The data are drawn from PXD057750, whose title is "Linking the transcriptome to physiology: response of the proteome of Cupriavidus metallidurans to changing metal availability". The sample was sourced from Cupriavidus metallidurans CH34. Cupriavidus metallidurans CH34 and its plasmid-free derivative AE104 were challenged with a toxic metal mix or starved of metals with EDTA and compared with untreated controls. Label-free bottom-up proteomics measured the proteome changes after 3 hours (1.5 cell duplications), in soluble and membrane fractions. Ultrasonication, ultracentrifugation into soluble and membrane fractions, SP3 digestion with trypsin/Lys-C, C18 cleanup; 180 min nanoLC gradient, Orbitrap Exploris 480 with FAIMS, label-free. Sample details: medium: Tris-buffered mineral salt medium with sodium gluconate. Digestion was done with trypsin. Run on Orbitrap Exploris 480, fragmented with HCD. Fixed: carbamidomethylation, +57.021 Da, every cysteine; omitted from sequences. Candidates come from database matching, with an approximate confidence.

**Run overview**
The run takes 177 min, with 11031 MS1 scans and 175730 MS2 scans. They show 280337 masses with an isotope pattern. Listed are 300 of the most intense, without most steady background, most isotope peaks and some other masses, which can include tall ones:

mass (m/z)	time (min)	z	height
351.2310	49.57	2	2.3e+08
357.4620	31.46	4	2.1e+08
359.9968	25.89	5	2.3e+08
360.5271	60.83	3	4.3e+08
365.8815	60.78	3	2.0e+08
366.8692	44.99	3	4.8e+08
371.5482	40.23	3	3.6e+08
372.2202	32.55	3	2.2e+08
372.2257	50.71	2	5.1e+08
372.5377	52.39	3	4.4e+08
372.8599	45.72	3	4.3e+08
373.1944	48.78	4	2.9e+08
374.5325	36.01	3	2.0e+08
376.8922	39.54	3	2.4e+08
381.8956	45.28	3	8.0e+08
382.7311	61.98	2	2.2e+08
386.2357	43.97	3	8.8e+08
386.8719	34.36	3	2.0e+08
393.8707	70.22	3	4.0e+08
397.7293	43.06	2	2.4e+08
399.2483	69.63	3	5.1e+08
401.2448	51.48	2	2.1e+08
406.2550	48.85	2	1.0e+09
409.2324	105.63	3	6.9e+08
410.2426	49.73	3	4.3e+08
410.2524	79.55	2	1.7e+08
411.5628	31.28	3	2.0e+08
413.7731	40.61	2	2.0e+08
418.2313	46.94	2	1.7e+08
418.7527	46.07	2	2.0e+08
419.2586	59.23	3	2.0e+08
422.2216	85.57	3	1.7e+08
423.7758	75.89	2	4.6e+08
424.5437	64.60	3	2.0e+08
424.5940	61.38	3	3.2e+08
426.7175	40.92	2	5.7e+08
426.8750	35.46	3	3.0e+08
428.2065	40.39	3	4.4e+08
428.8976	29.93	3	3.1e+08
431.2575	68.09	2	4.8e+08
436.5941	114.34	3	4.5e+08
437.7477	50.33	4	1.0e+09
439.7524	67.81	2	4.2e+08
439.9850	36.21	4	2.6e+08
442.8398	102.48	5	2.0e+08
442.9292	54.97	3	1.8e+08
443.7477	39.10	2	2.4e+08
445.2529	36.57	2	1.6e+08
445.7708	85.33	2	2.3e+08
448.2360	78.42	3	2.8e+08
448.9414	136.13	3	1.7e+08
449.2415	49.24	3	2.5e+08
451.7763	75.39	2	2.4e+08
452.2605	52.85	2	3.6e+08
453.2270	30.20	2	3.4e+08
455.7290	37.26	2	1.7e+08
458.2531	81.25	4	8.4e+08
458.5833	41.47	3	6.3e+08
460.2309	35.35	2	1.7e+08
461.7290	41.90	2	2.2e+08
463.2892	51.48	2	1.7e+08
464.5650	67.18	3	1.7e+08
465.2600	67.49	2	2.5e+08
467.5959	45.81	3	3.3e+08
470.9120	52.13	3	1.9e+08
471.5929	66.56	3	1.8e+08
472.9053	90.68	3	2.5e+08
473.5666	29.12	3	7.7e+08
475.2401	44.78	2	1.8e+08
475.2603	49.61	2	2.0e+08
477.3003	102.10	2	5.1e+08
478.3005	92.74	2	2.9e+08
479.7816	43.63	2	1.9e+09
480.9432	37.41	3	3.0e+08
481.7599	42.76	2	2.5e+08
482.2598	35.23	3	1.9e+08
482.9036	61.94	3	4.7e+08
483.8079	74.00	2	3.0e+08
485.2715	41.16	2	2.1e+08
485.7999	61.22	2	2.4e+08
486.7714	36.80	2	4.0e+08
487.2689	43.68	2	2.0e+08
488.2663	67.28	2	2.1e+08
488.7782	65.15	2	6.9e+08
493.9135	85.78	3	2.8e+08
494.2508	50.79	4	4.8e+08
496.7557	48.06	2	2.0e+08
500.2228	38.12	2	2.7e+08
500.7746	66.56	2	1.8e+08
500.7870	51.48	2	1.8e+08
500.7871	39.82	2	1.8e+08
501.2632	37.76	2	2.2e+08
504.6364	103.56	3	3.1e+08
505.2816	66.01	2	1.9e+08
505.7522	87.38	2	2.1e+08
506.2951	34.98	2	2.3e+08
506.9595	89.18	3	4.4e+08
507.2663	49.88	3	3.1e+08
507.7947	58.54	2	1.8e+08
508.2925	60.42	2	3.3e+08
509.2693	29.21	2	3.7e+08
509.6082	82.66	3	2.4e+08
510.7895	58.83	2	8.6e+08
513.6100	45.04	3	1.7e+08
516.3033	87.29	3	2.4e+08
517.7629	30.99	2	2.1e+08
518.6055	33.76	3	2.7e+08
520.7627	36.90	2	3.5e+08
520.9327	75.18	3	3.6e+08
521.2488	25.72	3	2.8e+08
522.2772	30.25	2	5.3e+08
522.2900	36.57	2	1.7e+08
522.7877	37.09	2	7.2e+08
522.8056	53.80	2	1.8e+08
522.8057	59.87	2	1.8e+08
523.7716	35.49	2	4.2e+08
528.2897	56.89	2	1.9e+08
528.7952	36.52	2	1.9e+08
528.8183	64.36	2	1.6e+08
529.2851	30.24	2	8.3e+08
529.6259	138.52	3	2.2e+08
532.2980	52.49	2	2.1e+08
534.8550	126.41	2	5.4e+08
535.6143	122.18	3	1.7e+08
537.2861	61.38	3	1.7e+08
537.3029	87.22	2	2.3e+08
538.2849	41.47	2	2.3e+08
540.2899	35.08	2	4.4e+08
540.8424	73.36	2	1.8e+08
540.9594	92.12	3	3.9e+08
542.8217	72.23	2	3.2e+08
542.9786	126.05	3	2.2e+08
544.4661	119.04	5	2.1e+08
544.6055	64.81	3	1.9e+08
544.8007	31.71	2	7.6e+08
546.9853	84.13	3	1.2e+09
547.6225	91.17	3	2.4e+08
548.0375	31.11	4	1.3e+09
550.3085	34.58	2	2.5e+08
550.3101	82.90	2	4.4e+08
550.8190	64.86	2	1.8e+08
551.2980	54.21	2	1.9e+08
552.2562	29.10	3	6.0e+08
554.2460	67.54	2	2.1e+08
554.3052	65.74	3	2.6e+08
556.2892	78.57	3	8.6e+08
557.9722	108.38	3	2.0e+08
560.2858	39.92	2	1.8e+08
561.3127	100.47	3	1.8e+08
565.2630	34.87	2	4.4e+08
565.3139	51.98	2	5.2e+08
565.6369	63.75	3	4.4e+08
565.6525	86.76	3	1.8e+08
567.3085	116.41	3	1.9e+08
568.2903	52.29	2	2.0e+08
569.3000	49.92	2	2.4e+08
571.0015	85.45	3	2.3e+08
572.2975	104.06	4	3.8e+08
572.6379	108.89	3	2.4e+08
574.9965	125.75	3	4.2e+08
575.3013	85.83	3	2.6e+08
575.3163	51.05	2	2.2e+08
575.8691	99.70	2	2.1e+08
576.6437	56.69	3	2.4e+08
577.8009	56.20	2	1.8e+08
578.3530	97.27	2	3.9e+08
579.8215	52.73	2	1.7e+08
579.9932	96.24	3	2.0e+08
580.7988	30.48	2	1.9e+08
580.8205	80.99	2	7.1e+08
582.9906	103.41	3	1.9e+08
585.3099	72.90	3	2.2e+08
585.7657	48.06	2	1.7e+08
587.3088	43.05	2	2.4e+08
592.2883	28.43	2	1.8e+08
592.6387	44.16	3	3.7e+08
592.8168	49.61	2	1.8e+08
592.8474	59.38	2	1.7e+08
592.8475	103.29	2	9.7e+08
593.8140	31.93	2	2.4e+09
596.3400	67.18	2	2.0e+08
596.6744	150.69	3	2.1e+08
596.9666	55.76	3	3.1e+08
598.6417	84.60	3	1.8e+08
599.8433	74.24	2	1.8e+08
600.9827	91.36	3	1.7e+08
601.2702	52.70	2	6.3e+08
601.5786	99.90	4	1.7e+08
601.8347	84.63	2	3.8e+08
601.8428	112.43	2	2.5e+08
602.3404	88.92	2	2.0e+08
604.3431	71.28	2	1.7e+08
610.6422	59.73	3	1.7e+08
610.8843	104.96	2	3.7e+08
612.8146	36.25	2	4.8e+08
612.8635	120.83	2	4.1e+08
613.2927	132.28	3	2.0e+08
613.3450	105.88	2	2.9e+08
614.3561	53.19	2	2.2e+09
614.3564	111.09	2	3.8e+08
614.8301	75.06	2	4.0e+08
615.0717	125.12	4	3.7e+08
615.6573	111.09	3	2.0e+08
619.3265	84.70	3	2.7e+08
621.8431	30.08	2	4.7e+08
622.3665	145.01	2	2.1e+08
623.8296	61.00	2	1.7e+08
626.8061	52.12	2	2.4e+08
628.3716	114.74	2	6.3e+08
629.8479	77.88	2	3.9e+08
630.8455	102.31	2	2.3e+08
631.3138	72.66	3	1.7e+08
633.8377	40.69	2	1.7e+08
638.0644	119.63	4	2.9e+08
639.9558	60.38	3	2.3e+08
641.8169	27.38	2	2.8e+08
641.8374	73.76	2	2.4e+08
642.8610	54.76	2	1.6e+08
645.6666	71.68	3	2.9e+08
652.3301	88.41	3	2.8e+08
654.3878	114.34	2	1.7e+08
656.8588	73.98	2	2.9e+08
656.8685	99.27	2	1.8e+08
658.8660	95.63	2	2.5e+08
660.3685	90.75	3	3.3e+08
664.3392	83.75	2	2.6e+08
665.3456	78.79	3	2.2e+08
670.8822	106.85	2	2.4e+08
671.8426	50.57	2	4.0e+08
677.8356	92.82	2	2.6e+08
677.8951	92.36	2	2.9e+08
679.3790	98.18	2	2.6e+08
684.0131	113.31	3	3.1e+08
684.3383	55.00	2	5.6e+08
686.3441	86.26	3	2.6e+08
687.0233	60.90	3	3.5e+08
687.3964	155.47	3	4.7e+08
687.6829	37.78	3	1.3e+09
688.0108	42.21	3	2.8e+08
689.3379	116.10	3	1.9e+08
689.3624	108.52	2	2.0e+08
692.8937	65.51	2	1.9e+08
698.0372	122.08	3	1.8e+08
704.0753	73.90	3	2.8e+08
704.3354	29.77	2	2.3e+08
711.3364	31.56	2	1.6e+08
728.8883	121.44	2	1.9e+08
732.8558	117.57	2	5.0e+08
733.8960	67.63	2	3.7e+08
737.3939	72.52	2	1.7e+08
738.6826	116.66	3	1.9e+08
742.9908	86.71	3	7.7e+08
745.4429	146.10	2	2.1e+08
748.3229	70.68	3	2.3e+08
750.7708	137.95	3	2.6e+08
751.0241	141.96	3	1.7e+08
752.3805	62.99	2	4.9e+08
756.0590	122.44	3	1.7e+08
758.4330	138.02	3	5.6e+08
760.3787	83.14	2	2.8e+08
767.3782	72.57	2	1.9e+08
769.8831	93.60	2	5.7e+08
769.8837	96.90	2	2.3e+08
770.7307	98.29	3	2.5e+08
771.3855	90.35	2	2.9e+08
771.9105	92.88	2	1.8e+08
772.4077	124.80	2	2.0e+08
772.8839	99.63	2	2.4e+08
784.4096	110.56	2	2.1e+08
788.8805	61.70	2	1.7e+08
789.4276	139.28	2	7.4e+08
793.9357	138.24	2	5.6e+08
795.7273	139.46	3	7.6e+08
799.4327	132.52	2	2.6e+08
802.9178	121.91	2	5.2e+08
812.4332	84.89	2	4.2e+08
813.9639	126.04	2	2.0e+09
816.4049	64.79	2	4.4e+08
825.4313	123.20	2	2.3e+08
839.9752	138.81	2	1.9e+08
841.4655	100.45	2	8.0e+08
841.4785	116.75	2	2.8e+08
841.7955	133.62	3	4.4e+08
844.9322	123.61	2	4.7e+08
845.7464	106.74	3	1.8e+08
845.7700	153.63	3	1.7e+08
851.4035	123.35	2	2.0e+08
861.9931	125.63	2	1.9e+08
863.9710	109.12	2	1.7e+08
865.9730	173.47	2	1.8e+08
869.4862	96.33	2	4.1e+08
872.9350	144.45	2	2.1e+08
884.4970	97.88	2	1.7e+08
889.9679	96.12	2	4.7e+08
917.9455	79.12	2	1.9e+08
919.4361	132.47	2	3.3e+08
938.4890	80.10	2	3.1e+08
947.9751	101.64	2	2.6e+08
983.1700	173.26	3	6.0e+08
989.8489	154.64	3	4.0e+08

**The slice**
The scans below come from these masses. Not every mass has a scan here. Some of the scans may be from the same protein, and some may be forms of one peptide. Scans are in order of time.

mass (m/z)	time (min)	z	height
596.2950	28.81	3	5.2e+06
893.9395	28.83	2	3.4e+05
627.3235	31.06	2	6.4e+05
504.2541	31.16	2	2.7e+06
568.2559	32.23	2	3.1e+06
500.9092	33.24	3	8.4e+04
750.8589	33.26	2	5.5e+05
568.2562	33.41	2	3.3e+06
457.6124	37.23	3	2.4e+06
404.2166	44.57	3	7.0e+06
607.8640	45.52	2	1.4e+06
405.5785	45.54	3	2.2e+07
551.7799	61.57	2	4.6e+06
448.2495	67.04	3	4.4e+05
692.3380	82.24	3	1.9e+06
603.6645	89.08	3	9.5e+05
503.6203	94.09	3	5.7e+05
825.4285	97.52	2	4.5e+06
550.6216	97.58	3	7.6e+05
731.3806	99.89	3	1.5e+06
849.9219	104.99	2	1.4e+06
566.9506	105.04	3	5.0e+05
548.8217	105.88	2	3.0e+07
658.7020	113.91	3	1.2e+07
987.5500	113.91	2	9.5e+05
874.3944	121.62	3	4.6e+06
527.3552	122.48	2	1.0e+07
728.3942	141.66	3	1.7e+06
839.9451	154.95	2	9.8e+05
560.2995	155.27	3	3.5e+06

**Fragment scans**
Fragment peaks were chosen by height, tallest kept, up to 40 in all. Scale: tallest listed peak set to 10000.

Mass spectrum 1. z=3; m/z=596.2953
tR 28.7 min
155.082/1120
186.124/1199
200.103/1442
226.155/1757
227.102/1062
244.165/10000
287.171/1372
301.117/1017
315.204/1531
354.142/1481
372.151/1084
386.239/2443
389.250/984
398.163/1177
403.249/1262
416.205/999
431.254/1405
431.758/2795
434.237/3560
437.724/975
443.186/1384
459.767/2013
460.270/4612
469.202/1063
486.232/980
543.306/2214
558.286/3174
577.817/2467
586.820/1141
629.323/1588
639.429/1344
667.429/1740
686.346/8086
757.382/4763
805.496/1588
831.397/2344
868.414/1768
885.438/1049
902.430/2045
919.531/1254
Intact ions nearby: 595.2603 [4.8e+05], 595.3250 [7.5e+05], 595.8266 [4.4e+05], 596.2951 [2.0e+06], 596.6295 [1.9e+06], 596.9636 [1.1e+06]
Fragment annotation: 244.165 y2 +PK; 315.204 y3 +A; 386.239 y4 +A; 558.286 y6 +GD; 629.323 y7 +A; 686.346 y8 +G; 757.382 y9 +A; 885.438 y10 +Q; 287.171 b3 +TGK; 434.237 b4 +F; 831.397 b9; 416.205 b9++; 902.430 b10 +A; 226.155 y2-H2O; 868.414 y10-NH3; 186.124 internal GK; 200.103 internal AQ; 227.102 internal PE; 398.163 internal PEGGG; 469.202 internal PEGGGA
Top candidate: TGKFPEGGGAQAGAGDAAPK (prob. 0.99)
Protein: Cytochrome c oxidase subunit 2 (coxB, Q1LRS9)

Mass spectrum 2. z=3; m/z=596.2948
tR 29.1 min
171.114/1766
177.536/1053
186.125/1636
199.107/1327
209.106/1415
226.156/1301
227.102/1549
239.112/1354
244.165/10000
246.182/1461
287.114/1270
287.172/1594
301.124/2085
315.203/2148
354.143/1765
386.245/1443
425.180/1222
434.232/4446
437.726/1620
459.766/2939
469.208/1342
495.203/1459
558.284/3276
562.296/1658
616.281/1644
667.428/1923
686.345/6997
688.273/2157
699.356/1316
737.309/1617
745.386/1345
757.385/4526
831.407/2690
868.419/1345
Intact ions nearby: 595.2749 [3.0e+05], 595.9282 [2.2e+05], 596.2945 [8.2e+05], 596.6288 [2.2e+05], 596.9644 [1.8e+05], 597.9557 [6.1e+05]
The same precursor as scan 1 and at about the same time. The peaks in common include that scan's b4, b9, y2, y3, y4, y6, y8 and y9.
Fragment annotation: 244.165 y2 +PK; 315.203 y3 +A; 386.245 y4 +A; 558.284 y6 +GD; 686.345 y8 +GA; 757.385 y9 +A; 287.172 b3 +TGK; 434.232 b4 +F; 831.407 b9; 226.156 y2-H2O; 868.419 y10-NH3; 699.356 b7-H2O; 186.125 internal GK; 199.107 internal PE-CO; 227.102 internal PE
Top candidate: TGKFPEGGGAQAGAGDAAPK (prob. 0.90)
Protein: Cytochrome c oxidase subunit 2 (coxB, Q1LRS9)

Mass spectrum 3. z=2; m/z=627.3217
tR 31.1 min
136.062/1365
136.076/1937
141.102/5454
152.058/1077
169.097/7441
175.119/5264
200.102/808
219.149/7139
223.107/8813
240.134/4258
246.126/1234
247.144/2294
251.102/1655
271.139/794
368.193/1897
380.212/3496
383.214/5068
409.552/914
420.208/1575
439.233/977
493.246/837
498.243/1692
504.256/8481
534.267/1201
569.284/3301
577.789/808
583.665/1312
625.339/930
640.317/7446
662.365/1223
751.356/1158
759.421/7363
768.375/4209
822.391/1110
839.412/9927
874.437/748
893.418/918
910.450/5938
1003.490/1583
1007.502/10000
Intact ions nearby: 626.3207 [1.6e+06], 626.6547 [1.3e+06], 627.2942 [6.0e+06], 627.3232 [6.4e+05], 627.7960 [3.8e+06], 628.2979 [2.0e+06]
Fragment annotation: 175.119 y1 +R; 383.214 y3 +AH; 498.243 y4 +D; 569.284 y5 +A; 640.317 y6 +A; 768.375 y7 +Q; 839.412 y8 +A; 420.208 y8++; 910.450 y9 +A; 1007.502 y10 +P; 504.256 y10++; 577.789 y11++ +F; 247.144 b2 +VF; 751.356 y7-NH3; 822.391 y8-NH3; 893.418 y9-NH3; 219.149 a2; 141.102 internal PA-CO; 169.097 internal PA; 200.102 internal AQ; 240.134 internal PAA; 271.139 internal AAQ; 368.193 internal PAAQ; 439.233 internal PAAQA
Top candidate: VFPAAQAADAHR (prob. 0.99)
Protein: Zinc-binding dehydrogenase superfamily (Quinone oxidoreductase, NADPH dependent) (Rmet_0924, Q1LPW6)

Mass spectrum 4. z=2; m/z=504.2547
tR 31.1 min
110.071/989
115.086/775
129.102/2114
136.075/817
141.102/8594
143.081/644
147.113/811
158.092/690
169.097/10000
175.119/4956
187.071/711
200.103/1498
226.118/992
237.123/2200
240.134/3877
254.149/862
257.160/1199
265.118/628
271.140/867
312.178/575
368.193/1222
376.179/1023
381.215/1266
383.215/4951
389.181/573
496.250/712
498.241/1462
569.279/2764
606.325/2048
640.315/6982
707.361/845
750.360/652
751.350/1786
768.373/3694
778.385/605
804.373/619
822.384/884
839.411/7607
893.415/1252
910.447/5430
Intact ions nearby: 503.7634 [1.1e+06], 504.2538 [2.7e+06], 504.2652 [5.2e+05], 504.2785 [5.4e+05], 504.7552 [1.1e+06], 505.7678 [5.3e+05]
Compared with scan 3, this peptide measures about 246.13 Da lighter. Shared peaks include scan 3's y1, y3, y4, y5, y6, y7, y8 and y9.
Fragment annotation: 175.119 y1 +R; 312.178 y2 +H; 383.215 y3 +A; 498.241 y4 +D; 569.279 y5 +A; 640.315 y6 +A; 768.373 y7 +Q; 839.411 y8 +A; 910.447 y9 +A; 169.097 b2 +PA; 240.134 b3 +A; 368.193 b4 +Q; 158.092 y1-NH3; 750.360 y7-H2O; 751.350 y7-NH3; 376.179 y7-NH3++; 822.384 y8-NH3; 893.415 y9-NH3; 141.102 a2; 115.086 internal AA-CO; 143.081 internal AA; 187.071 internal AD; 200.103 internal AQ; 271.140 internal AAQ; 110.071 imm H
Top candidate: PAAQAADAHR (prob. 0.99)
Protein: Zinc-binding dehydrogenase superfamily (Quinone oxidoreductase, NADPH dependent) (Rmet_0924, Q1LPW6)

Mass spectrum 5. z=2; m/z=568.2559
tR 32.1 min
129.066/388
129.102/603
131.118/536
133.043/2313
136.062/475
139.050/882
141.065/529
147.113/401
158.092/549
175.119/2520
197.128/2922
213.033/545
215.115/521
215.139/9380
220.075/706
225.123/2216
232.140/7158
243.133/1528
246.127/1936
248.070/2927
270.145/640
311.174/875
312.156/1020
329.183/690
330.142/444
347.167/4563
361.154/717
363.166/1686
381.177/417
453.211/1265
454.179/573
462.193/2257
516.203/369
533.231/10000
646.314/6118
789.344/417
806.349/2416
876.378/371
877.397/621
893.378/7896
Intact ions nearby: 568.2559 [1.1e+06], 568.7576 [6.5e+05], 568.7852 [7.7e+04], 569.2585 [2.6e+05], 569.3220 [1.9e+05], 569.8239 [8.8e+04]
Fragment annotation: 175.119 y1 +R; 232.140 y2 +G; 347.167 y3 +D; 462.193 y4 +D; 533.231 y5 +A; 646.314 y6 +I; 806.349 y7 +C; 893.378 y8 +S; 243.133 b2 +EL; 789.344 b7; 158.092 y1-NH3; 215.115 y2-NH3; 330.142 y3-NH3; 516.203 y5-NH3; 225.123 b2-H2O; 312.156 b3-H2O; 215.139 a2; 220.075 internal SC-CO; 248.070 internal SC; 361.154 internal LSC; 133.043 imm C(cam)
Top candidate: ELSCIADDGR (prob. 0.99)
Protein: Zinc-binding dehydrogenase superfamily (Quinone oxidoreductase, NADPH dependent) (Rmet_0924, Q1LPW6)

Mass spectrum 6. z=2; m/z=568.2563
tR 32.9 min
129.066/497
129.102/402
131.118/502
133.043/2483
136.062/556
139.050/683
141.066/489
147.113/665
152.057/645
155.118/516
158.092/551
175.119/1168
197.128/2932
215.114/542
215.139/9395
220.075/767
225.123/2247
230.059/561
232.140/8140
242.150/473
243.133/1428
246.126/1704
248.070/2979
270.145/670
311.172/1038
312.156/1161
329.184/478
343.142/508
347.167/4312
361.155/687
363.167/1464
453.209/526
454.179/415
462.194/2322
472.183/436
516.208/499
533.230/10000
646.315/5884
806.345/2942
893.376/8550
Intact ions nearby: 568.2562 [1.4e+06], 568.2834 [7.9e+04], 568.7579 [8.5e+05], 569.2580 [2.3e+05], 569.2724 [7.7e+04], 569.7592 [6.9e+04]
Same precursor as scan 5. The peaks in common include scan 5's y1, y2, y3, y4, y5, y6, y7 and y8.
Fragment annotation: 175.119 y1 +R; 232.140 y2 +G; 347.167 y3 +D; 462.194 y4 +D; 533.230 y5 +A; 646.315 y6 +I; 806.345 y7 +C; 893.376 y8 +S; 243.133 b2 +EL; 158.092 y1-NH3; 215.114 y2-NH3; 516.208 y5-NH3; 225.123 b2-H2O; 312.156 b3-H2O; 472.183 b4-H2O; 215.139 a2; 220.075 internal SC-CO; 230.059 internal SC-H2O; 248.070 internal SC; 343.142 internal LSC-H2O; 361.155 internal LSC; 133.043 imm C(cam)
Top candidate: ELSCIADDGR (prob. 0.99)
Protein: Zinc-binding dehydrogenase superfamily (Quinone oxidoreductase, NADPH dependent) (Rmet_0924, Q1LPW6)

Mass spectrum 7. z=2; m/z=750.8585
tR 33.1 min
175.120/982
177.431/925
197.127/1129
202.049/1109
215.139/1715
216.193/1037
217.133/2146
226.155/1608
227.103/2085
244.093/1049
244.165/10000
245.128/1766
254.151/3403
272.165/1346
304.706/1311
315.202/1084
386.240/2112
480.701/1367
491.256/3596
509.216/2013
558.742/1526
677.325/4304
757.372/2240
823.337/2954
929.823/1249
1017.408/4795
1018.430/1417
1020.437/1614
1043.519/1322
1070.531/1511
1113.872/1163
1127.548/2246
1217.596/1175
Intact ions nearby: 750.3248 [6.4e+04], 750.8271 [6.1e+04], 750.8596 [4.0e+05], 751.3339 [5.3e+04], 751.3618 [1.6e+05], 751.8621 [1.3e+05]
Compared with scan 2, this peptide measures about 286.16 Da lighter. The peaks in common include that scan's y2, y3 and y4.
Fragment annotation: 244.165 y2 +PK; 315.202 y3 +A; 386.240 y4 +A; 1070.531 y13; 1127.548 y14 +G; 677.325 y16++ +PE; 245.128 b2 +FP; 226.155 y2-H2O; 217.133 a2; 244.093 internal EGG
Top candidate: FPEGGGAQAGAGDAAPK (prob. 0.99)
Protein: Cytochrome c oxidase subunit 2 (coxB, Q1LRS9)

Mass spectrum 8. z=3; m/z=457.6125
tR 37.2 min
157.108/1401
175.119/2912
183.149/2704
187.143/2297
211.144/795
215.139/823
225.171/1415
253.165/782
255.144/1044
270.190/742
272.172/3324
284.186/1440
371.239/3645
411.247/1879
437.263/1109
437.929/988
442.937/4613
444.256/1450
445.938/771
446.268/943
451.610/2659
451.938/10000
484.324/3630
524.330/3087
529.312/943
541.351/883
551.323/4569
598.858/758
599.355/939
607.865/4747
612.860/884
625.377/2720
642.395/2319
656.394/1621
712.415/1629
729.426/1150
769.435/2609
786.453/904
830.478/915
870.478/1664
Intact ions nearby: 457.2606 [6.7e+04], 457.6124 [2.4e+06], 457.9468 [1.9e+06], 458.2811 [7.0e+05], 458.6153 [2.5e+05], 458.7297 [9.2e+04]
Fragment annotation: 175.119 y1 +R; 272.172 y2 +P; 541.351 y4 +LR; 786.453 y7 +GST; 444.256 y8++ +T; 551.323 y10++ +TI; 607.865 y11++ +I; 270.190 b2 +RI; 371.239 b3 +T; 484.324 b4 +I; 642.395 b6 +TG; 729.426 b7 +S; 830.478 b8 +T; 598.858 b11++ +LRP; 157.108 y1-H2O; 255.144 y2-NH3; 411.247 y3-NH3; 524.330 y4-NH3; 712.415 y6-NH3; 769.435 y7-NH3; 870.478 y8-NH3; 599.355 y11-NH3++; 253.165 b2-NH3; 284.186 b5-H2O++; 451.610 prec-H2O+++; 451.938 prec-NH3+++; 187.143 internal IT-CO; 215.139 internal IT
Top candidate: RITITGSTLRPR (prob. 0.99)
Protein: Zinc-binding dehydrogenase superfamily (Quinone oxidoreductase, NADPH dependent) (Rmet_0924, Q1LPW6)

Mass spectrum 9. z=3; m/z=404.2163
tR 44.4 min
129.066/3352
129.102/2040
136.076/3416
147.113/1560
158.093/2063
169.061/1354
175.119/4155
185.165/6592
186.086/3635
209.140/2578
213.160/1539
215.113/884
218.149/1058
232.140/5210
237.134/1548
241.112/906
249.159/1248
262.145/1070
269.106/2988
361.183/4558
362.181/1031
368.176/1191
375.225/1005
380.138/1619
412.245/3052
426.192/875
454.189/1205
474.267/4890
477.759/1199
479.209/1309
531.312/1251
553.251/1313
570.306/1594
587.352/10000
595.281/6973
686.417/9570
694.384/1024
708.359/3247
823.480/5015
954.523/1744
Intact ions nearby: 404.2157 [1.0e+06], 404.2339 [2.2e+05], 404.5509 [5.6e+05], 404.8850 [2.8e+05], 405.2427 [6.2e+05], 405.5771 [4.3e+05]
Fragment annotation: 175.119 y1 +R; 232.140 y2 +G; 361.183 y3 +E; 474.267 y4 +L; 587.352 y5 +L; 686.417 y6 +V; 823.480 y7 +H; 412.245 y7++; 954.523 y8 +M; 477.759 y8++; 570.306 y10++ +GQ; 129.066 b2 +AG; 158.093 y1-NH3; 215.113 y2-NH3; 185.165 internal VL-CO; 186.086 internal GQ; 209.140 internal HV-CO; 213.160 internal VL; 237.134 internal HV; 241.112 internal MH-CO; 269.106 internal MH; 368.176 internal MHV; 454.189 internal GQMH
Top candidate: AGQMHVLLEGR (prob. 0.99)
Protein: Cytochrome c oxidase subunit 2 (coxB, Q1LRS9)

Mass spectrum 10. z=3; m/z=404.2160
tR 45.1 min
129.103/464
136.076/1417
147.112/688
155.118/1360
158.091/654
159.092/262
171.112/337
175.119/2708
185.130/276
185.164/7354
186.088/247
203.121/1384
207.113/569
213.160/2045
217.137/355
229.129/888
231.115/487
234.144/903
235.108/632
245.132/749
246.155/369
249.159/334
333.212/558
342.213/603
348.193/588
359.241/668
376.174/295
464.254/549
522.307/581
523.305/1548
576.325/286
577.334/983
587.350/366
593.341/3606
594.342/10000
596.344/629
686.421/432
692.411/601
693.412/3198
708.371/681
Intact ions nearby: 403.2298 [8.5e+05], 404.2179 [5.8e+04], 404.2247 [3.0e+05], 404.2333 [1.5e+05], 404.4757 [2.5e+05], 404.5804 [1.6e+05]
The same precursor as scan 9. Shared peaks include that scan's y1, y5 and y6.
Fragment annotation: 175.119 y1 +R; 587.350 y5; 686.421 y6 +V; 158.091 y1-NH3; 229.129 a3
Top candidate: AGQMHVLLEGR (prob. 0.65) or LVAEYGAM(ox)LAR isolated at M+1 (prob. 0.10)
Protein: Cytochrome c oxidase subunit 2 (coxB, Q1LRS9), if the peptide is right

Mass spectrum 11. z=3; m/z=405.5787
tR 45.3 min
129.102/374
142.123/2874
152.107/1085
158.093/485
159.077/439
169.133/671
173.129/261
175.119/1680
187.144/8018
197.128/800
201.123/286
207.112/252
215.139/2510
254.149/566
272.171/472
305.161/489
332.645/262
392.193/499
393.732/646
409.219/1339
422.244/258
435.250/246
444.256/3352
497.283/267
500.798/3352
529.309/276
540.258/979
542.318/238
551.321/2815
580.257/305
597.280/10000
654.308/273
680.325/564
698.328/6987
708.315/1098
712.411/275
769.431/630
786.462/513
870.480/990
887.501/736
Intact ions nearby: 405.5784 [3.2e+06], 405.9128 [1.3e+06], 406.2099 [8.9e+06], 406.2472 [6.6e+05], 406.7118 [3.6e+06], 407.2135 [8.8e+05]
Relative to scan 8, this peptide measures about 156.10 Da lighter. Shared peaks include that scan's y1, y2, y7, y8++ and y10++. Moved by the same mass: that scan's b3 to 215.139 (b2 here).
Fragment annotation: 175.119 y1 +R; 272.171 y2 +P; 786.462 y7; 393.732 y7++; 887.501 y8 +T; 444.256 y8++; 500.798 y9++ +I; 551.321 y10++ +T; 215.139 b2 +IT; 158.093 y1-NH3; 712.411 y6-NH3; 870.480 y8-NH3; 435.250 y8-H2O++; 542.318 y10-H2O++; 197.128 b2-H2O; 187.144 a2; 159.077 internal TG
Top candidate: ITITGSTLRPR (prob. 0.95)
Protein: Zinc-binding dehydrogenase superfamily (Quinone oxidoreductase, NADPH dependent) (Rmet_0924, Q1LPW6)

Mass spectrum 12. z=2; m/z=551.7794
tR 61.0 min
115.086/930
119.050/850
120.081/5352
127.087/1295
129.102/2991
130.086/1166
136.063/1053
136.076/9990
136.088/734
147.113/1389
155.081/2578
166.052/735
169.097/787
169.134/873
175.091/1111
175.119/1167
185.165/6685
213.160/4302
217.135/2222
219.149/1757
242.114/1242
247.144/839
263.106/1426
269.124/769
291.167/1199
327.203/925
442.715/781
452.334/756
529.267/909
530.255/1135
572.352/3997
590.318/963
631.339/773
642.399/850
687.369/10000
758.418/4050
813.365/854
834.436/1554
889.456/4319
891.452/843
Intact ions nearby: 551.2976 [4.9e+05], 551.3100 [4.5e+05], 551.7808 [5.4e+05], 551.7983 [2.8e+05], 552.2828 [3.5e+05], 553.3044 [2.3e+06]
Fragment annotation: 147.113 y1 +K; 291.167 y3 +GS; 590.318 y6 +ALD; 687.369 y7 +P; 834.436 y8 +F; 269.124 b4; 129.102 y1-H2O; 130.086 y1-NH3; 120.081 imm F
Top candidate: GGGPFPALDGSK (prob. 0.90)
Protein: Cytochrome c oxidase subunit 2 (coxB, Q1LRS9)

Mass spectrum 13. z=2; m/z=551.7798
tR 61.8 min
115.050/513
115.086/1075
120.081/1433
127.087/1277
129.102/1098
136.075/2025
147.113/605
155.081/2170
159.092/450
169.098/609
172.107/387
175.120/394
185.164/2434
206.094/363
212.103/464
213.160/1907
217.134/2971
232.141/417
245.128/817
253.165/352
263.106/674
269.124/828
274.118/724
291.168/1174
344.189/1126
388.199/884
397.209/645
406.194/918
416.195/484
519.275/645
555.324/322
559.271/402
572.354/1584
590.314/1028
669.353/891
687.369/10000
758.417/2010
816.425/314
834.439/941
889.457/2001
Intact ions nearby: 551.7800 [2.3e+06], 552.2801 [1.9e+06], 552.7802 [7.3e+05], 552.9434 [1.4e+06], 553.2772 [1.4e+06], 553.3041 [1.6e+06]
The same precursor as scan 12. The peaks in common include that scan's b4, y1, y3, y6, y7 and y8.
Fragment annotation: 147.113 y1 +K; 291.168 y3 +GS; 406.194 y4 +D; 519.275 y5 +L; 590.314 y6 +A; 687.369 y7 +P; 344.189 y7++; 834.439 y8 +F; 115.050 b2 +GG; 269.124 b4 +GP; 416.195 b5 +F; 129.102 y1-H2O; 669.353 y7-H2O; 816.425 y8-H2O; 388.199 a5; 127.087 internal GP-CO; 155.081 internal GP; 169.098 internal PA; 212.103 internal GGP; 217.134 internal PF-CO; 245.128 internal PF; 397.209 internal PALD; 120.081 imm F
Top candidate: GGGPFPALDGSK (prob. 0.99)
Protein: Cytochrome c oxidase subunit 2 (coxB, Q1LRS9)

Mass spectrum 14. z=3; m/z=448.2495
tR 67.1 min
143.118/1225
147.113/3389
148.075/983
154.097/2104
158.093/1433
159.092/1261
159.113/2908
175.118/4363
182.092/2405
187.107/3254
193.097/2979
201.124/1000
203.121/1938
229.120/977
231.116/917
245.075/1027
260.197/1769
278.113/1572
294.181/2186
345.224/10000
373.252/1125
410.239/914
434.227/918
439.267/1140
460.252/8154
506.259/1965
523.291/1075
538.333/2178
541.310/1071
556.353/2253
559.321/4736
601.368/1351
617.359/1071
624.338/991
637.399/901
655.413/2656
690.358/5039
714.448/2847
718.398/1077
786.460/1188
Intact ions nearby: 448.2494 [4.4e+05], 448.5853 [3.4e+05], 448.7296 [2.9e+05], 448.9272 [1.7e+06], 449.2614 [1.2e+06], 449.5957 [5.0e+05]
Fragment annotation: 147.113 y1 +K; 260.197 y2 +I; 718.398 y6; 439.267 b4; 159.092 imm W
Top candidate: PNKVWTLDEIK (prob. 0.75)
Protein: Cytochrome c oxidase subunit 2 (coxB, Q1LRS9), if the peptide is right

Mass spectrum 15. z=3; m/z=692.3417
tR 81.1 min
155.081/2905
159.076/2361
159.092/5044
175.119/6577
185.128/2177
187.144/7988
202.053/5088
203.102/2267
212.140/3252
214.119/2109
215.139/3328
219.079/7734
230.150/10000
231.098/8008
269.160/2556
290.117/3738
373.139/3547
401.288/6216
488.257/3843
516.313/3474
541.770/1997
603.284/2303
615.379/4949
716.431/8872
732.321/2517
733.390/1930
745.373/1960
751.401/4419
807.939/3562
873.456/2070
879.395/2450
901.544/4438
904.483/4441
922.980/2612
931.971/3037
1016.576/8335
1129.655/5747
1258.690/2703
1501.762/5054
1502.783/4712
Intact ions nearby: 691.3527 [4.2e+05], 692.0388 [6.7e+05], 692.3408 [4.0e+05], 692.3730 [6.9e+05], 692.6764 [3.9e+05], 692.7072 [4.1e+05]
Fragment annotation: 904.483 y7; 219.079 b2 +AM(ox); 290.117 b3 +A; 155.081 b2-CH4SO; 159.092 imm W
Top candidate: AM(ox)AAAADDPNKVWTLDEIK (prob. 0.60)
Protein: Cytochrome c oxidase subunit 2 (coxB, Q1LRS9), if the peptide is right

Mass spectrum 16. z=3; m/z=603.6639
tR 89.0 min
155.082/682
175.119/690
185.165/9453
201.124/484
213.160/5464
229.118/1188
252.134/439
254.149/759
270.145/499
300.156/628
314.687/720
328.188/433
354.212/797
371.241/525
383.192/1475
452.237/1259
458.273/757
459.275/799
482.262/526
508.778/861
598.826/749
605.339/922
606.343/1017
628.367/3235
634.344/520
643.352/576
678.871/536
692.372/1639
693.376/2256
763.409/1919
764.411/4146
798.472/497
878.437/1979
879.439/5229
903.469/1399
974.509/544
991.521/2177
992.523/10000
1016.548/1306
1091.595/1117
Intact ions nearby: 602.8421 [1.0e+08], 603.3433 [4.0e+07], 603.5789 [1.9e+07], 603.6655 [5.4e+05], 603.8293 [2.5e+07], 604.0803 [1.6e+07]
Fragment annotation: none made
Top candidate: unidentified
Seems to contain ions of: IVLDASFSPVR (2+, m/z 602.34): 175.119 y1; 213.160 b2; 371.241 y3; 458.273 y4; 605.339 y5; 692.372 y6; 763.409 y7; 878.437 y8; 991.521 y9

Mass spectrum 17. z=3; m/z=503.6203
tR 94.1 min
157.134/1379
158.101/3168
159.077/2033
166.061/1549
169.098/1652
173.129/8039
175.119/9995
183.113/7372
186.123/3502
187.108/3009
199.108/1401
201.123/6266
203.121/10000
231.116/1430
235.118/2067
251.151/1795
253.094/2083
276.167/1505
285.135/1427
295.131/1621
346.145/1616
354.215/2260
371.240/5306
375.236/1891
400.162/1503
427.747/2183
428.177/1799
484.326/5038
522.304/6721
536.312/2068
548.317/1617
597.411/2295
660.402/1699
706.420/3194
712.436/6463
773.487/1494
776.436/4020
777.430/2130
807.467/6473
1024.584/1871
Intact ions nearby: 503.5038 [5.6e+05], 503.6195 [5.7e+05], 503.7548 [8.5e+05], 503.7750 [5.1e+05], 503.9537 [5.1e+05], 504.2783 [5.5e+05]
Fragment annotation: none made
Top candidate: unassigned

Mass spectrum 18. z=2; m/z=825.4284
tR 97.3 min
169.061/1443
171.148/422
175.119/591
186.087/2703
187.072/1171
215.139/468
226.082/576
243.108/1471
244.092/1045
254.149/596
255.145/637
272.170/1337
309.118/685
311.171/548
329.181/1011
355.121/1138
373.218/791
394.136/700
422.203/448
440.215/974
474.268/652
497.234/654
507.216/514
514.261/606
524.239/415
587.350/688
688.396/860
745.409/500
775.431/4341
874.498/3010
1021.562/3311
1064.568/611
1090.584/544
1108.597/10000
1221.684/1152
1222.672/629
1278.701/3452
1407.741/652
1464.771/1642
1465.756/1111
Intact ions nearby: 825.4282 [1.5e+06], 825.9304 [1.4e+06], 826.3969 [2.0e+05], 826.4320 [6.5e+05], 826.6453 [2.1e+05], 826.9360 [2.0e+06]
Fragment annotation: 175.119 y1 +R; 272.170 y2 +P; 373.218 y3 +T; 474.268 y4 +T; 587.350 y5 +L; 688.396 y6 +T; 775.431 y7 +S; 874.498 y8 +V; 1021.562 y9 +F; 1108.597 y10 +S; 1221.684 y11 +I; 1278.701 y12 +G; 1407.741 y13 +E; 1464.771 y14 +G; 186.087 b2 +GQ; 243.108 b3 +G; 255.145 y2-NH3; 1090.584 y10-H2O; 169.061 b2-NH3; 226.082 b3-NH3; 355.121 b4-NH3; 524.239 b6-H2O; 187.072 internal GE; 215.139 internal TL; 244.092 internal GEG
Top candidate: GQGEGISFVSTLTTPR (prob. 0.99)
Protein: Cytochrome c oxidase subunit 2 (coxB, Q1LRS9)

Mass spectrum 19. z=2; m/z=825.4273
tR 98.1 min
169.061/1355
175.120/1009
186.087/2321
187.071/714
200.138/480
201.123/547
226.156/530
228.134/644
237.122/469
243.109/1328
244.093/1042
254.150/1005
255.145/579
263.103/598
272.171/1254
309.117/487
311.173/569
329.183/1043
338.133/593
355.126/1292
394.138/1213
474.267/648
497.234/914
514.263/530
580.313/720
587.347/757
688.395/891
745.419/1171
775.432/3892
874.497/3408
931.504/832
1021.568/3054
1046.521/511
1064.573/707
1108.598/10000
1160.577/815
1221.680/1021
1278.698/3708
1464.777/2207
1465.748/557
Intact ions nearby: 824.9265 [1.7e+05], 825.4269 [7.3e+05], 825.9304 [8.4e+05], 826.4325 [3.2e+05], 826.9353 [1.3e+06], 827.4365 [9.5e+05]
Same precursor as scan 18. The peaks in common include that scan's y6, y7, y8, y9, y10, y11, y12 and y14.
Fragment annotation: 175.120 y1 +R; 272.171 y2 +P; 474.267 y4 +TT; 587.347 y5 +L; 688.395 y6 +T; 775.432 y7 +S; 874.497 y8 +V; 1021.568 y9 +F; 1108.598 y10 +S; 1221.680 y11 +I; 1278.698 y12 +G; 1464.777 y14 +GE; 186.087 b2 +GQ; 243.109 b3 +G; 255.145 y2-NH3; 169.061 b2-NH3; 355.126 b4-NH3; 187.071 internal GE; 201.123 internal IS; 244.093 internal GEG
Top candidate: GQGEGISFVSTLTTPR (prob. 0.99)
Protein: Cytochrome c oxidase subunit 2 (coxB, Q1LRS9)

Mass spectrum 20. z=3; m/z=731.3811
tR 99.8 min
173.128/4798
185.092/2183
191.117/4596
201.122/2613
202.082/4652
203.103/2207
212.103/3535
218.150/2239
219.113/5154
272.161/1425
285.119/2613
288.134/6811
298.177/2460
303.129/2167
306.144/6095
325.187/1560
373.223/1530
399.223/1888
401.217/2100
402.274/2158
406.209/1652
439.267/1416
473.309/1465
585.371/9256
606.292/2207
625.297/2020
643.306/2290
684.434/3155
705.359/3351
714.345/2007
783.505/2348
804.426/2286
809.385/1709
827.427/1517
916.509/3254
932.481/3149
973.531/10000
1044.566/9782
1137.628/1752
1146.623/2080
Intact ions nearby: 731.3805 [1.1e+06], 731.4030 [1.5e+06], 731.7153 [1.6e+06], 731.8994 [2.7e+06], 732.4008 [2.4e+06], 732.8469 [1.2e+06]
Fragment annotation: 585.371 y5; 684.434 y6 +V; 783.505 y7 +V; 202.082 b2 +SN; 303.129 b3 +T; 285.119 b3-H2O
Top candidate: SNTYLMEVDNELVVPVNKK (prob. 0.90)
Protein: Cytochrome c oxidase subunit 2 (coxB, Q1LRS9)
Looks chimeric with: AFSIAGGGDTLAAIAK (2+, m/z 731.90): 218.150 y2; 219.113 b2; 306.144 b3; 473.309 y5; 916.509 y10; 973.531 y11; 1044.566 y12

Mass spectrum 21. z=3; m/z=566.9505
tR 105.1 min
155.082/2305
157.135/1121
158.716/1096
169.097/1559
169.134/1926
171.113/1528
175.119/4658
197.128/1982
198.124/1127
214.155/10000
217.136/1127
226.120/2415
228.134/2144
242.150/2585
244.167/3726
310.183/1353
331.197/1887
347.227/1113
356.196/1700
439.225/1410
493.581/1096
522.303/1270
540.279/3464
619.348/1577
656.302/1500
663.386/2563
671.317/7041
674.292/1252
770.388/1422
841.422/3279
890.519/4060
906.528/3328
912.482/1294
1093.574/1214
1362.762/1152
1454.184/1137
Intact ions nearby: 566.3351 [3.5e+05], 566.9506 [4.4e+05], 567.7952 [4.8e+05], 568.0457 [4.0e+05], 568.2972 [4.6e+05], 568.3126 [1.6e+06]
Fragment annotation: 175.119 y1 +R; 439.225 y3 +YT; 540.279 y4 +T; 671.317 y5 +M; 770.388 y6 +V; 841.422 y7 +A; 242.150 b2 +QL; 674.292 b6; 214.155 a2; 171.113 internal AV
Top candidate: QLSDTELAAVMTYTR (prob. 0.99)
Protein: Cytochrome c oxidase subunit 2 (coxB, Q1LRS9)

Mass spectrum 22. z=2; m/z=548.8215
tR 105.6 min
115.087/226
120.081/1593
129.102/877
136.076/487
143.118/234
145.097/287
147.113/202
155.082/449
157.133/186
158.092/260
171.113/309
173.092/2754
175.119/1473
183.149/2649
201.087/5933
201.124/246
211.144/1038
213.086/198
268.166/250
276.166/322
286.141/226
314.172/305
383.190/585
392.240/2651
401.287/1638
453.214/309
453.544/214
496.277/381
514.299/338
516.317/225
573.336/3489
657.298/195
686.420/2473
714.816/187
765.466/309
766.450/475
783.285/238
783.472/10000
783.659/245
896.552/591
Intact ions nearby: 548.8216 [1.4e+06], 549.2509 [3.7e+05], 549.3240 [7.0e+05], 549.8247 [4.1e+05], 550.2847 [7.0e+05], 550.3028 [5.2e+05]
Fragment annotation: 175.119 y1 +R; 401.287 y3 +IL; 516.317 y4 +D; 573.336 y5 +G; 686.420 y6 +L; 783.472 y7 +P; 392.240 y7++; 896.552 y8 +I; 201.087 b2 +AE; 314.172 b3 +I; 158.092 y1-NH3; 765.466 y7-H2O; 766.450 y7-NH3; 173.092 a2; 143.118 internal LG-CO; 171.113 internal LG; 183.149 internal IP-CO; 211.144 internal IP; 268.166 internal PLG; 286.141 internal LGD; 383.190 internal PLGD; 496.277 internal PLGDI
Top candidate: AEIPLGDILR (prob. 0.99)
Protein: Zinc-binding dehydrogenase superfamily (Quinone oxidoreductase, NADPH dependent) (Rmet_0924, Q1LPW6)

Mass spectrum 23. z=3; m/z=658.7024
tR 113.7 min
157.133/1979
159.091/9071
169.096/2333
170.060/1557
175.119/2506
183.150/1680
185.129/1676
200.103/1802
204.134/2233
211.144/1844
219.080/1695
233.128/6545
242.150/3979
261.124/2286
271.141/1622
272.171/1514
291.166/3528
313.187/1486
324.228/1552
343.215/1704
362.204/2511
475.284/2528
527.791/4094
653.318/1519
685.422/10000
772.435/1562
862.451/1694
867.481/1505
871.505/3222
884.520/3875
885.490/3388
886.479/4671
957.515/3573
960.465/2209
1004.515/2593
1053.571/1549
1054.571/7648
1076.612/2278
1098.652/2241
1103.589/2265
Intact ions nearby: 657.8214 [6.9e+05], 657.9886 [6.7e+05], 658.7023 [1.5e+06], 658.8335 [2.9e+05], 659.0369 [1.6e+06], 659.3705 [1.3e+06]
Fragment annotation: 204.134 y2 +GK; 291.166 y3 +S; 362.204 y4 +A; 475.284 y5 +L; 685.422 y7 +PL; 343.215 y7++; 871.505 y8 +W; 242.150 b3 +GAI; 313.187 b4 +A; 1004.515 b10; 1103.589 b11 +V; 271.141 internal AQA; 324.228 internal PLL; 159.091 imm W
Top candidate: GAIAQALHQNVWPLLASGK (prob. 0.99)
Protein: Zinc-binding dehydrogenase superfamily (Quinone oxidoreductase, NADPH dependent) (Rmet_0924, Q1LPW6)

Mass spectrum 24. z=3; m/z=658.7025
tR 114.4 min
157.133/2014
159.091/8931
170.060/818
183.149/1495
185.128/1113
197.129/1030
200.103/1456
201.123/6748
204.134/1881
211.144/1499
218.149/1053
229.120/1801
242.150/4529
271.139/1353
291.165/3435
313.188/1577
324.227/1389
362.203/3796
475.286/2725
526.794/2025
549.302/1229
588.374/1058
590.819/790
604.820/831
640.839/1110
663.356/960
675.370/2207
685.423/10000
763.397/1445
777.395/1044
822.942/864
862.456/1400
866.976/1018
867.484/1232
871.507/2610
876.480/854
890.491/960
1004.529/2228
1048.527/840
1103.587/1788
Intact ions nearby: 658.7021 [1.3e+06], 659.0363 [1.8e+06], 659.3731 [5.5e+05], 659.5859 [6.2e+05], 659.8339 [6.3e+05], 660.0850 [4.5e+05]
The same precursor as scan 23. Shared peaks include that scan's b10, b11, y2, y3, y4, y5, y7 and y8.
Fragment annotation: 204.134 y2 +GK; 291.165 y3 +S; 362.203 y4 +A; 475.286 y5 +L; 588.374 y6 +L; 685.423 y7 +P; 871.507 y8 +W; 675.370 y12++; 866.976 y16++; 242.150 b3 +GAI; 313.188 b4 +A; 890.491 b9; 1004.529 b10 +N; 1103.587 b11 +V; 822.942 y15-NH3++; 157.133 internal AI-CO; 183.149 internal PL-CO; 185.128 internal AI; 200.103 internal AQ; 211.144 internal PL; 271.139 internal AQA; 324.227 internal PLL; 159.091 imm W; 867.484 y16++ iso1
Top candidate: GAIAQALHQNVWPLLASGK (prob. 0.99)
Protein: Zinc-binding dehydrogenase superfamily (Quinone oxidoreductase, NADPH dependent) (Rmet_0924, Q1LPW6)

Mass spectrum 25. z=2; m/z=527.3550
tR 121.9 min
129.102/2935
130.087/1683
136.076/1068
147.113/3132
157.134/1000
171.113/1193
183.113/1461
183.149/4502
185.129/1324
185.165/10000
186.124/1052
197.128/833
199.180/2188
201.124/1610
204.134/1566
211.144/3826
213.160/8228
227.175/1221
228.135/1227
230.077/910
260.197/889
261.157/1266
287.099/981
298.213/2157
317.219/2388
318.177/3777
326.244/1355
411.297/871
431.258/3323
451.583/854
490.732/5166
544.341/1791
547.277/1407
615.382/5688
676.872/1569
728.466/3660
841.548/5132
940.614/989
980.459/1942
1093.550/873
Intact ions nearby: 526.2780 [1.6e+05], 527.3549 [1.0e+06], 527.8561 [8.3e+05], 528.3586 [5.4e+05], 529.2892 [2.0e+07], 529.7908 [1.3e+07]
Fragment annotation: 147.113 y1 +K; 204.134 y2 +G; 261.157 y3 +G; 318.177 y4 +G; 431.258 y5 +L; 544.341 y6 +L; 615.382 y7 +A; 728.466 y8 +I; 841.548 y9 +I; 940.614 y10 +V; 213.160 b2 +IV; 326.244 b3 +I; 129.102 y1-H2O; 130.087 y1-NH3; 186.124 y2-H2O; 185.165 a2; 157.134 internal IA-CO; 171.113 internal LG; 185.129 internal IA; 199.180 internal II-CO; 227.175 internal II; 228.135 internal LGG; 298.213 internal IIA; 411.297 internal IIAL
Top candidate: IVIIALLGGGK (prob. 0.99)
Protein: Zinc-binding dehydrogenase superfamily (Quinone oxidoreductase, NADPH dependent) (Rmet_0924, Q1LPW6)

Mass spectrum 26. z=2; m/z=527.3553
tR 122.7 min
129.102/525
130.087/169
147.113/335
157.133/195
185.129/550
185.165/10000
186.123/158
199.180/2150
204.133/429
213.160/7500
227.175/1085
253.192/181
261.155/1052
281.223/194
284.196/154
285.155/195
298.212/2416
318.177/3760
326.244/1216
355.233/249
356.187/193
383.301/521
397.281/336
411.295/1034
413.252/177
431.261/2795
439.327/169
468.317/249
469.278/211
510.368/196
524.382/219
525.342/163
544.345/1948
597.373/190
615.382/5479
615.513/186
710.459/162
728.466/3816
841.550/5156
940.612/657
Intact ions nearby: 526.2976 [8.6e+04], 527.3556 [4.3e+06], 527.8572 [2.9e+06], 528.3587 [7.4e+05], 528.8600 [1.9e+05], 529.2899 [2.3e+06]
The same precursor as scan 25. Recurring here: scan 25's y3, y4, y5, y6, y7, y8, y9 and y10.
Fragment annotation: 147.113 y1 +K; 204.133 y2 +G; 261.155 y3 +G; 318.177 y4 +G; 431.261 y5 +L; 544.345 y6 +L; 615.382 y7 +A; 728.466 y8 +I; 841.550 y9 +I; 940.612 y10 +V; 213.160 b2 +IV; 326.244 b3 +I; 439.327 b4 +I; 510.368 b5 +A; 129.102 y1-H2O; 130.087 y1-NH3; 186.123 y2-H2O; 185.165 a2; 157.133 internal IA-CO; 185.129 internal IA; 199.180 internal II-CO; 227.175 internal II; 284.196 internal LLG; 285.155 internal LGGG; 298.212 internal IIA; 355.233 internal ALLG; 397.281 internal VIIA; 411.295 internal IIAL
Top candidate: IVIIALLGGGK (prob. 0.99)
Protein: Zinc-binding dehydrogenase superfamily (Quinone oxidoreductase, NADPH dependent) (Rmet_0924, Q1LPW6)

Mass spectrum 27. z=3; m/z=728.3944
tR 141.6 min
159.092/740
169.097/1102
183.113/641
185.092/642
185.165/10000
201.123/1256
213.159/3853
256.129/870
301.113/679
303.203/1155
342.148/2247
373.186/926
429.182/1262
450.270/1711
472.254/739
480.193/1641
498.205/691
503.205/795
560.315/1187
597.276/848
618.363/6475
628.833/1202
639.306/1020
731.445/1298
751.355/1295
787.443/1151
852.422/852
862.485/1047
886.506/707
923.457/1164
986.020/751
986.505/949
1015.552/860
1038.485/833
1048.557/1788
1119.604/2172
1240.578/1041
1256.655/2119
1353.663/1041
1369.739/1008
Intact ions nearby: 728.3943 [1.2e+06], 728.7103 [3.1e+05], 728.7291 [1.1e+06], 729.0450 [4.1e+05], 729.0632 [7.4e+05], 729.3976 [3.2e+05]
Fragment annotation: 303.203 y3 +GVK; 450.270 y4 +F; 618.363 y6 +PA; 731.445 y7 +I; 862.485 y8 +M; 1048.557 y9 +W; 1119.604 y10 +A; 1256.655 y11 +H; 628.833 y11++; 1369.739 y12 +I; 986.020 y18++; 213.159 b2 +IV; 185.165 a2; 169.097 internal PA; 183.113 internal VT-H2O; 201.123 internal VT; 301.113 internal AND; 373.186 internal PAFG; 472.254 internal PAFGV; 159.092 imm W
Top candidate: IVTTANDVIHAWMIPAFGVK (prob. 0.99)
Protein: Cytochrome c oxidase subunit 2 (coxB, Q1LRS9)

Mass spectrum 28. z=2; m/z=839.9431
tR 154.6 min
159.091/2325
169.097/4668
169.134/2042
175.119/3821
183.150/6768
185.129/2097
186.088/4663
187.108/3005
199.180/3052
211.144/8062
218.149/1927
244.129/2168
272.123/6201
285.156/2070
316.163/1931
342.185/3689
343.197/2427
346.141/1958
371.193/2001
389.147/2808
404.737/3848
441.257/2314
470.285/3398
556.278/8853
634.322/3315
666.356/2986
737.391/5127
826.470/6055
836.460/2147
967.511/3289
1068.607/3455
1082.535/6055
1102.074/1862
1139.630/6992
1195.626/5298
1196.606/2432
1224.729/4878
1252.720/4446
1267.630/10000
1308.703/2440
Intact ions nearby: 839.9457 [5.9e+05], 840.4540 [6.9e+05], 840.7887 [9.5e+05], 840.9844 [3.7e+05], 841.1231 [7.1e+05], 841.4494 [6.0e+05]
Fragment annotation: 175.119 y1 +R; 666.356 y6; 737.391 y7 +A; 836.460 y8 +V; 967.511 y9 +M; 1082.535 y10 +D; 1195.626 y11 +L; 1308.703 y12 +I; 272.123 b3 +GVD; 371.193 b4 +V; 244.129 a3; 343.197 a4; 346.141 internal DMV
Top candidate: GVDVILDMVAGSYLAR (prob. 0.99)
Protein: Zinc-binding dehydrogenase superfamily (Quinone oxidoreductase, NADPH dependent) (Rmet_0924, Q1LPW6)

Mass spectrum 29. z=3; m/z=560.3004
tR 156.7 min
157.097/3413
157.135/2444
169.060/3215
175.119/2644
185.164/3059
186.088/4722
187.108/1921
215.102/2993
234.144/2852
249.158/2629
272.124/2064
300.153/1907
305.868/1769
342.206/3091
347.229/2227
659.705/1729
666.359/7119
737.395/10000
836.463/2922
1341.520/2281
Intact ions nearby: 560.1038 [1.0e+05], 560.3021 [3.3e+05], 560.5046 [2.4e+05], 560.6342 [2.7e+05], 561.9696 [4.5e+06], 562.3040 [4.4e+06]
The same neutral mass as scan 28, in a different charge state, but 2 min later. Recurring here: scan 28's b3, y1, y6, y7 and y8.
Fragment annotation: 175.119 y1 +R; 666.359 y6; 737.395 y7 +A; 836.463 y8 +V; 157.097 b2 +GV; 272.124 b3 +D; 187.108 internal VD-CO; 215.102 internal VD
Top candidate: GVDVILDMVAGSYLAR (prob. 0.90)
Protein: Zinc-binding dehydrogenase superfamily (Quinone oxidoreductase, NADPH dependent) (Rmet_0924, Q1LPW6)

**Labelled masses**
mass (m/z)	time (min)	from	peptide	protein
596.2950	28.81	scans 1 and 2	TGKFPEGGGAQAGAGDAAPK	coxB
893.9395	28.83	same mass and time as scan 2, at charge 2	TGKFPEGGGAQAGAGDAAPK	coxB
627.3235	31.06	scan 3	VFPAAQAADAHR	Zinc-binding dehydrogenase superfamily (Quinone oxidoreductase, NADPH dependent) (Q1LPW6)
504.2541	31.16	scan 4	PAAQAADAHR	Zinc-binding dehydrogenase superfamily (Quinone oxidoreductase, NADPH dependent) (Q1LPW6)
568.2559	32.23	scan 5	ELSCIADDGR	Zinc-binding dehydrogenase superfamily (Quinone oxidoreductase, NADPH dependent) (Q1LPW6)
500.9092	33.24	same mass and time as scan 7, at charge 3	FPEGGGAQAGAGDAAPK	coxB
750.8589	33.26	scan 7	FPEGGGAQAGAGDAAPK	coxB
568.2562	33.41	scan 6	ELSCIADDGR	Zinc-binding dehydrogenase superfamily (Quinone oxidoreductase, NADPH dependent) (Q1LPW6)
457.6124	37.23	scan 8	RITITGSTLRPR	Zinc-binding dehydrogenase superfamily (Quinone oxidoreductase, NADPH dependent) (Q1LPW6)
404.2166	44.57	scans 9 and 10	AGQMHVLLEGR	coxB
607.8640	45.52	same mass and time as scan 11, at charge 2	ITITGSTLRPR	Zinc-binding dehydrogenase superfamily (Quinone oxidoreductase, NADPH dependent) (Q1LPW6)
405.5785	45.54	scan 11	ITITGSTLRPR	Zinc-binding dehydrogenase superfamily (Quinone oxidoreductase, NADPH dependent) (Q1LPW6)
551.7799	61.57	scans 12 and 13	GGGPFPALDGSK	coxB
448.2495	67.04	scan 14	PNKVWTLDEIK (uncertain)	coxB, if the peptide is right
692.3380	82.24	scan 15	AM(ox)AAAADDPNKVWTLDEIK (uncertain)	coxB, if the peptide is right
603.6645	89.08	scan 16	not assigned	-
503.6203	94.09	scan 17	not assigned	-
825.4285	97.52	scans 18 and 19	GQGEGISFVSTLTTPR	coxB
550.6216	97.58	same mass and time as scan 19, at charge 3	GQGEGISFVSTLTTPR	coxB
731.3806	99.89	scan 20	SNTYLMEVDNELVVPVNKK	coxB
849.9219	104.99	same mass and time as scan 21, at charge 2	QLSDTELAAVMTYTR	coxB
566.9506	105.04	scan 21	QLSDTELAAVMTYTR	coxB
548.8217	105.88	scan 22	AEIPLGDILR	Zinc-binding dehydrogenase superfamily (Quinone oxidoreductase, NADPH dependent) (Q1LPW6)
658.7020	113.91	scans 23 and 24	GAIAQALHQNVWPLLASGK	Zinc-binding dehydrogenase superfamily (Quinone oxidoreductase, NADPH dependent) (Q1LPW6)
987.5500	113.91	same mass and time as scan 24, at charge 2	GAIAQALHQNVWPLLASGK	Zinc-binding dehydrogenase superfamily (Quinone oxidoreductase, NADPH dependent) (Q1LPW6)
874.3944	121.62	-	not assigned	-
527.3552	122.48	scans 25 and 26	IVIIALLGGGK	Zinc-binding dehydrogenase superfamily (Quinone oxidoreductase, NADPH dependent) (Q1LPW6)
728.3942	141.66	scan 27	IVTTANDVIHAWMIPAFGVK	coxB
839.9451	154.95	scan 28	GVDVILDMVAGSYLAR	Zinc-binding dehydrogenase superfamily (Quinone oxidoreductase, NADPH dependent) (Q1LPW6)
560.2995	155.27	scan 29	GVDVILDMVAGSYLAR	Zinc-binding dehydrogenase superfamily (Quinone oxidoreductase, NADPH dependent) (Q1LPW6)

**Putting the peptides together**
- Scans 1, 2, 7, 9, 12, 13, 18, 19, 20, 21 and 27: 8 peptides of Cytochrome c oxidase subunit 2 (coxB, Q1LRS9). These scans cover residues 149-164, 174-192, 195-214, 311-322, 329-339, 347-361 and 382-401 of its 422 residues. Scans 10, 14 and 15 may belong here too.
- Scans 3, 4, 5, 6, 8, 11, 22, 23, 24, 25, 26, 28 and 29: 9 peptides of Zinc-binding dehydrogenase superfamily (Quinone oxidoreductase, NADPH dependent) (Rmet_0924, Q1LPW6). These scans cover residues 217-263, 265-276, 282-300 and 308-319 of its 334 residues.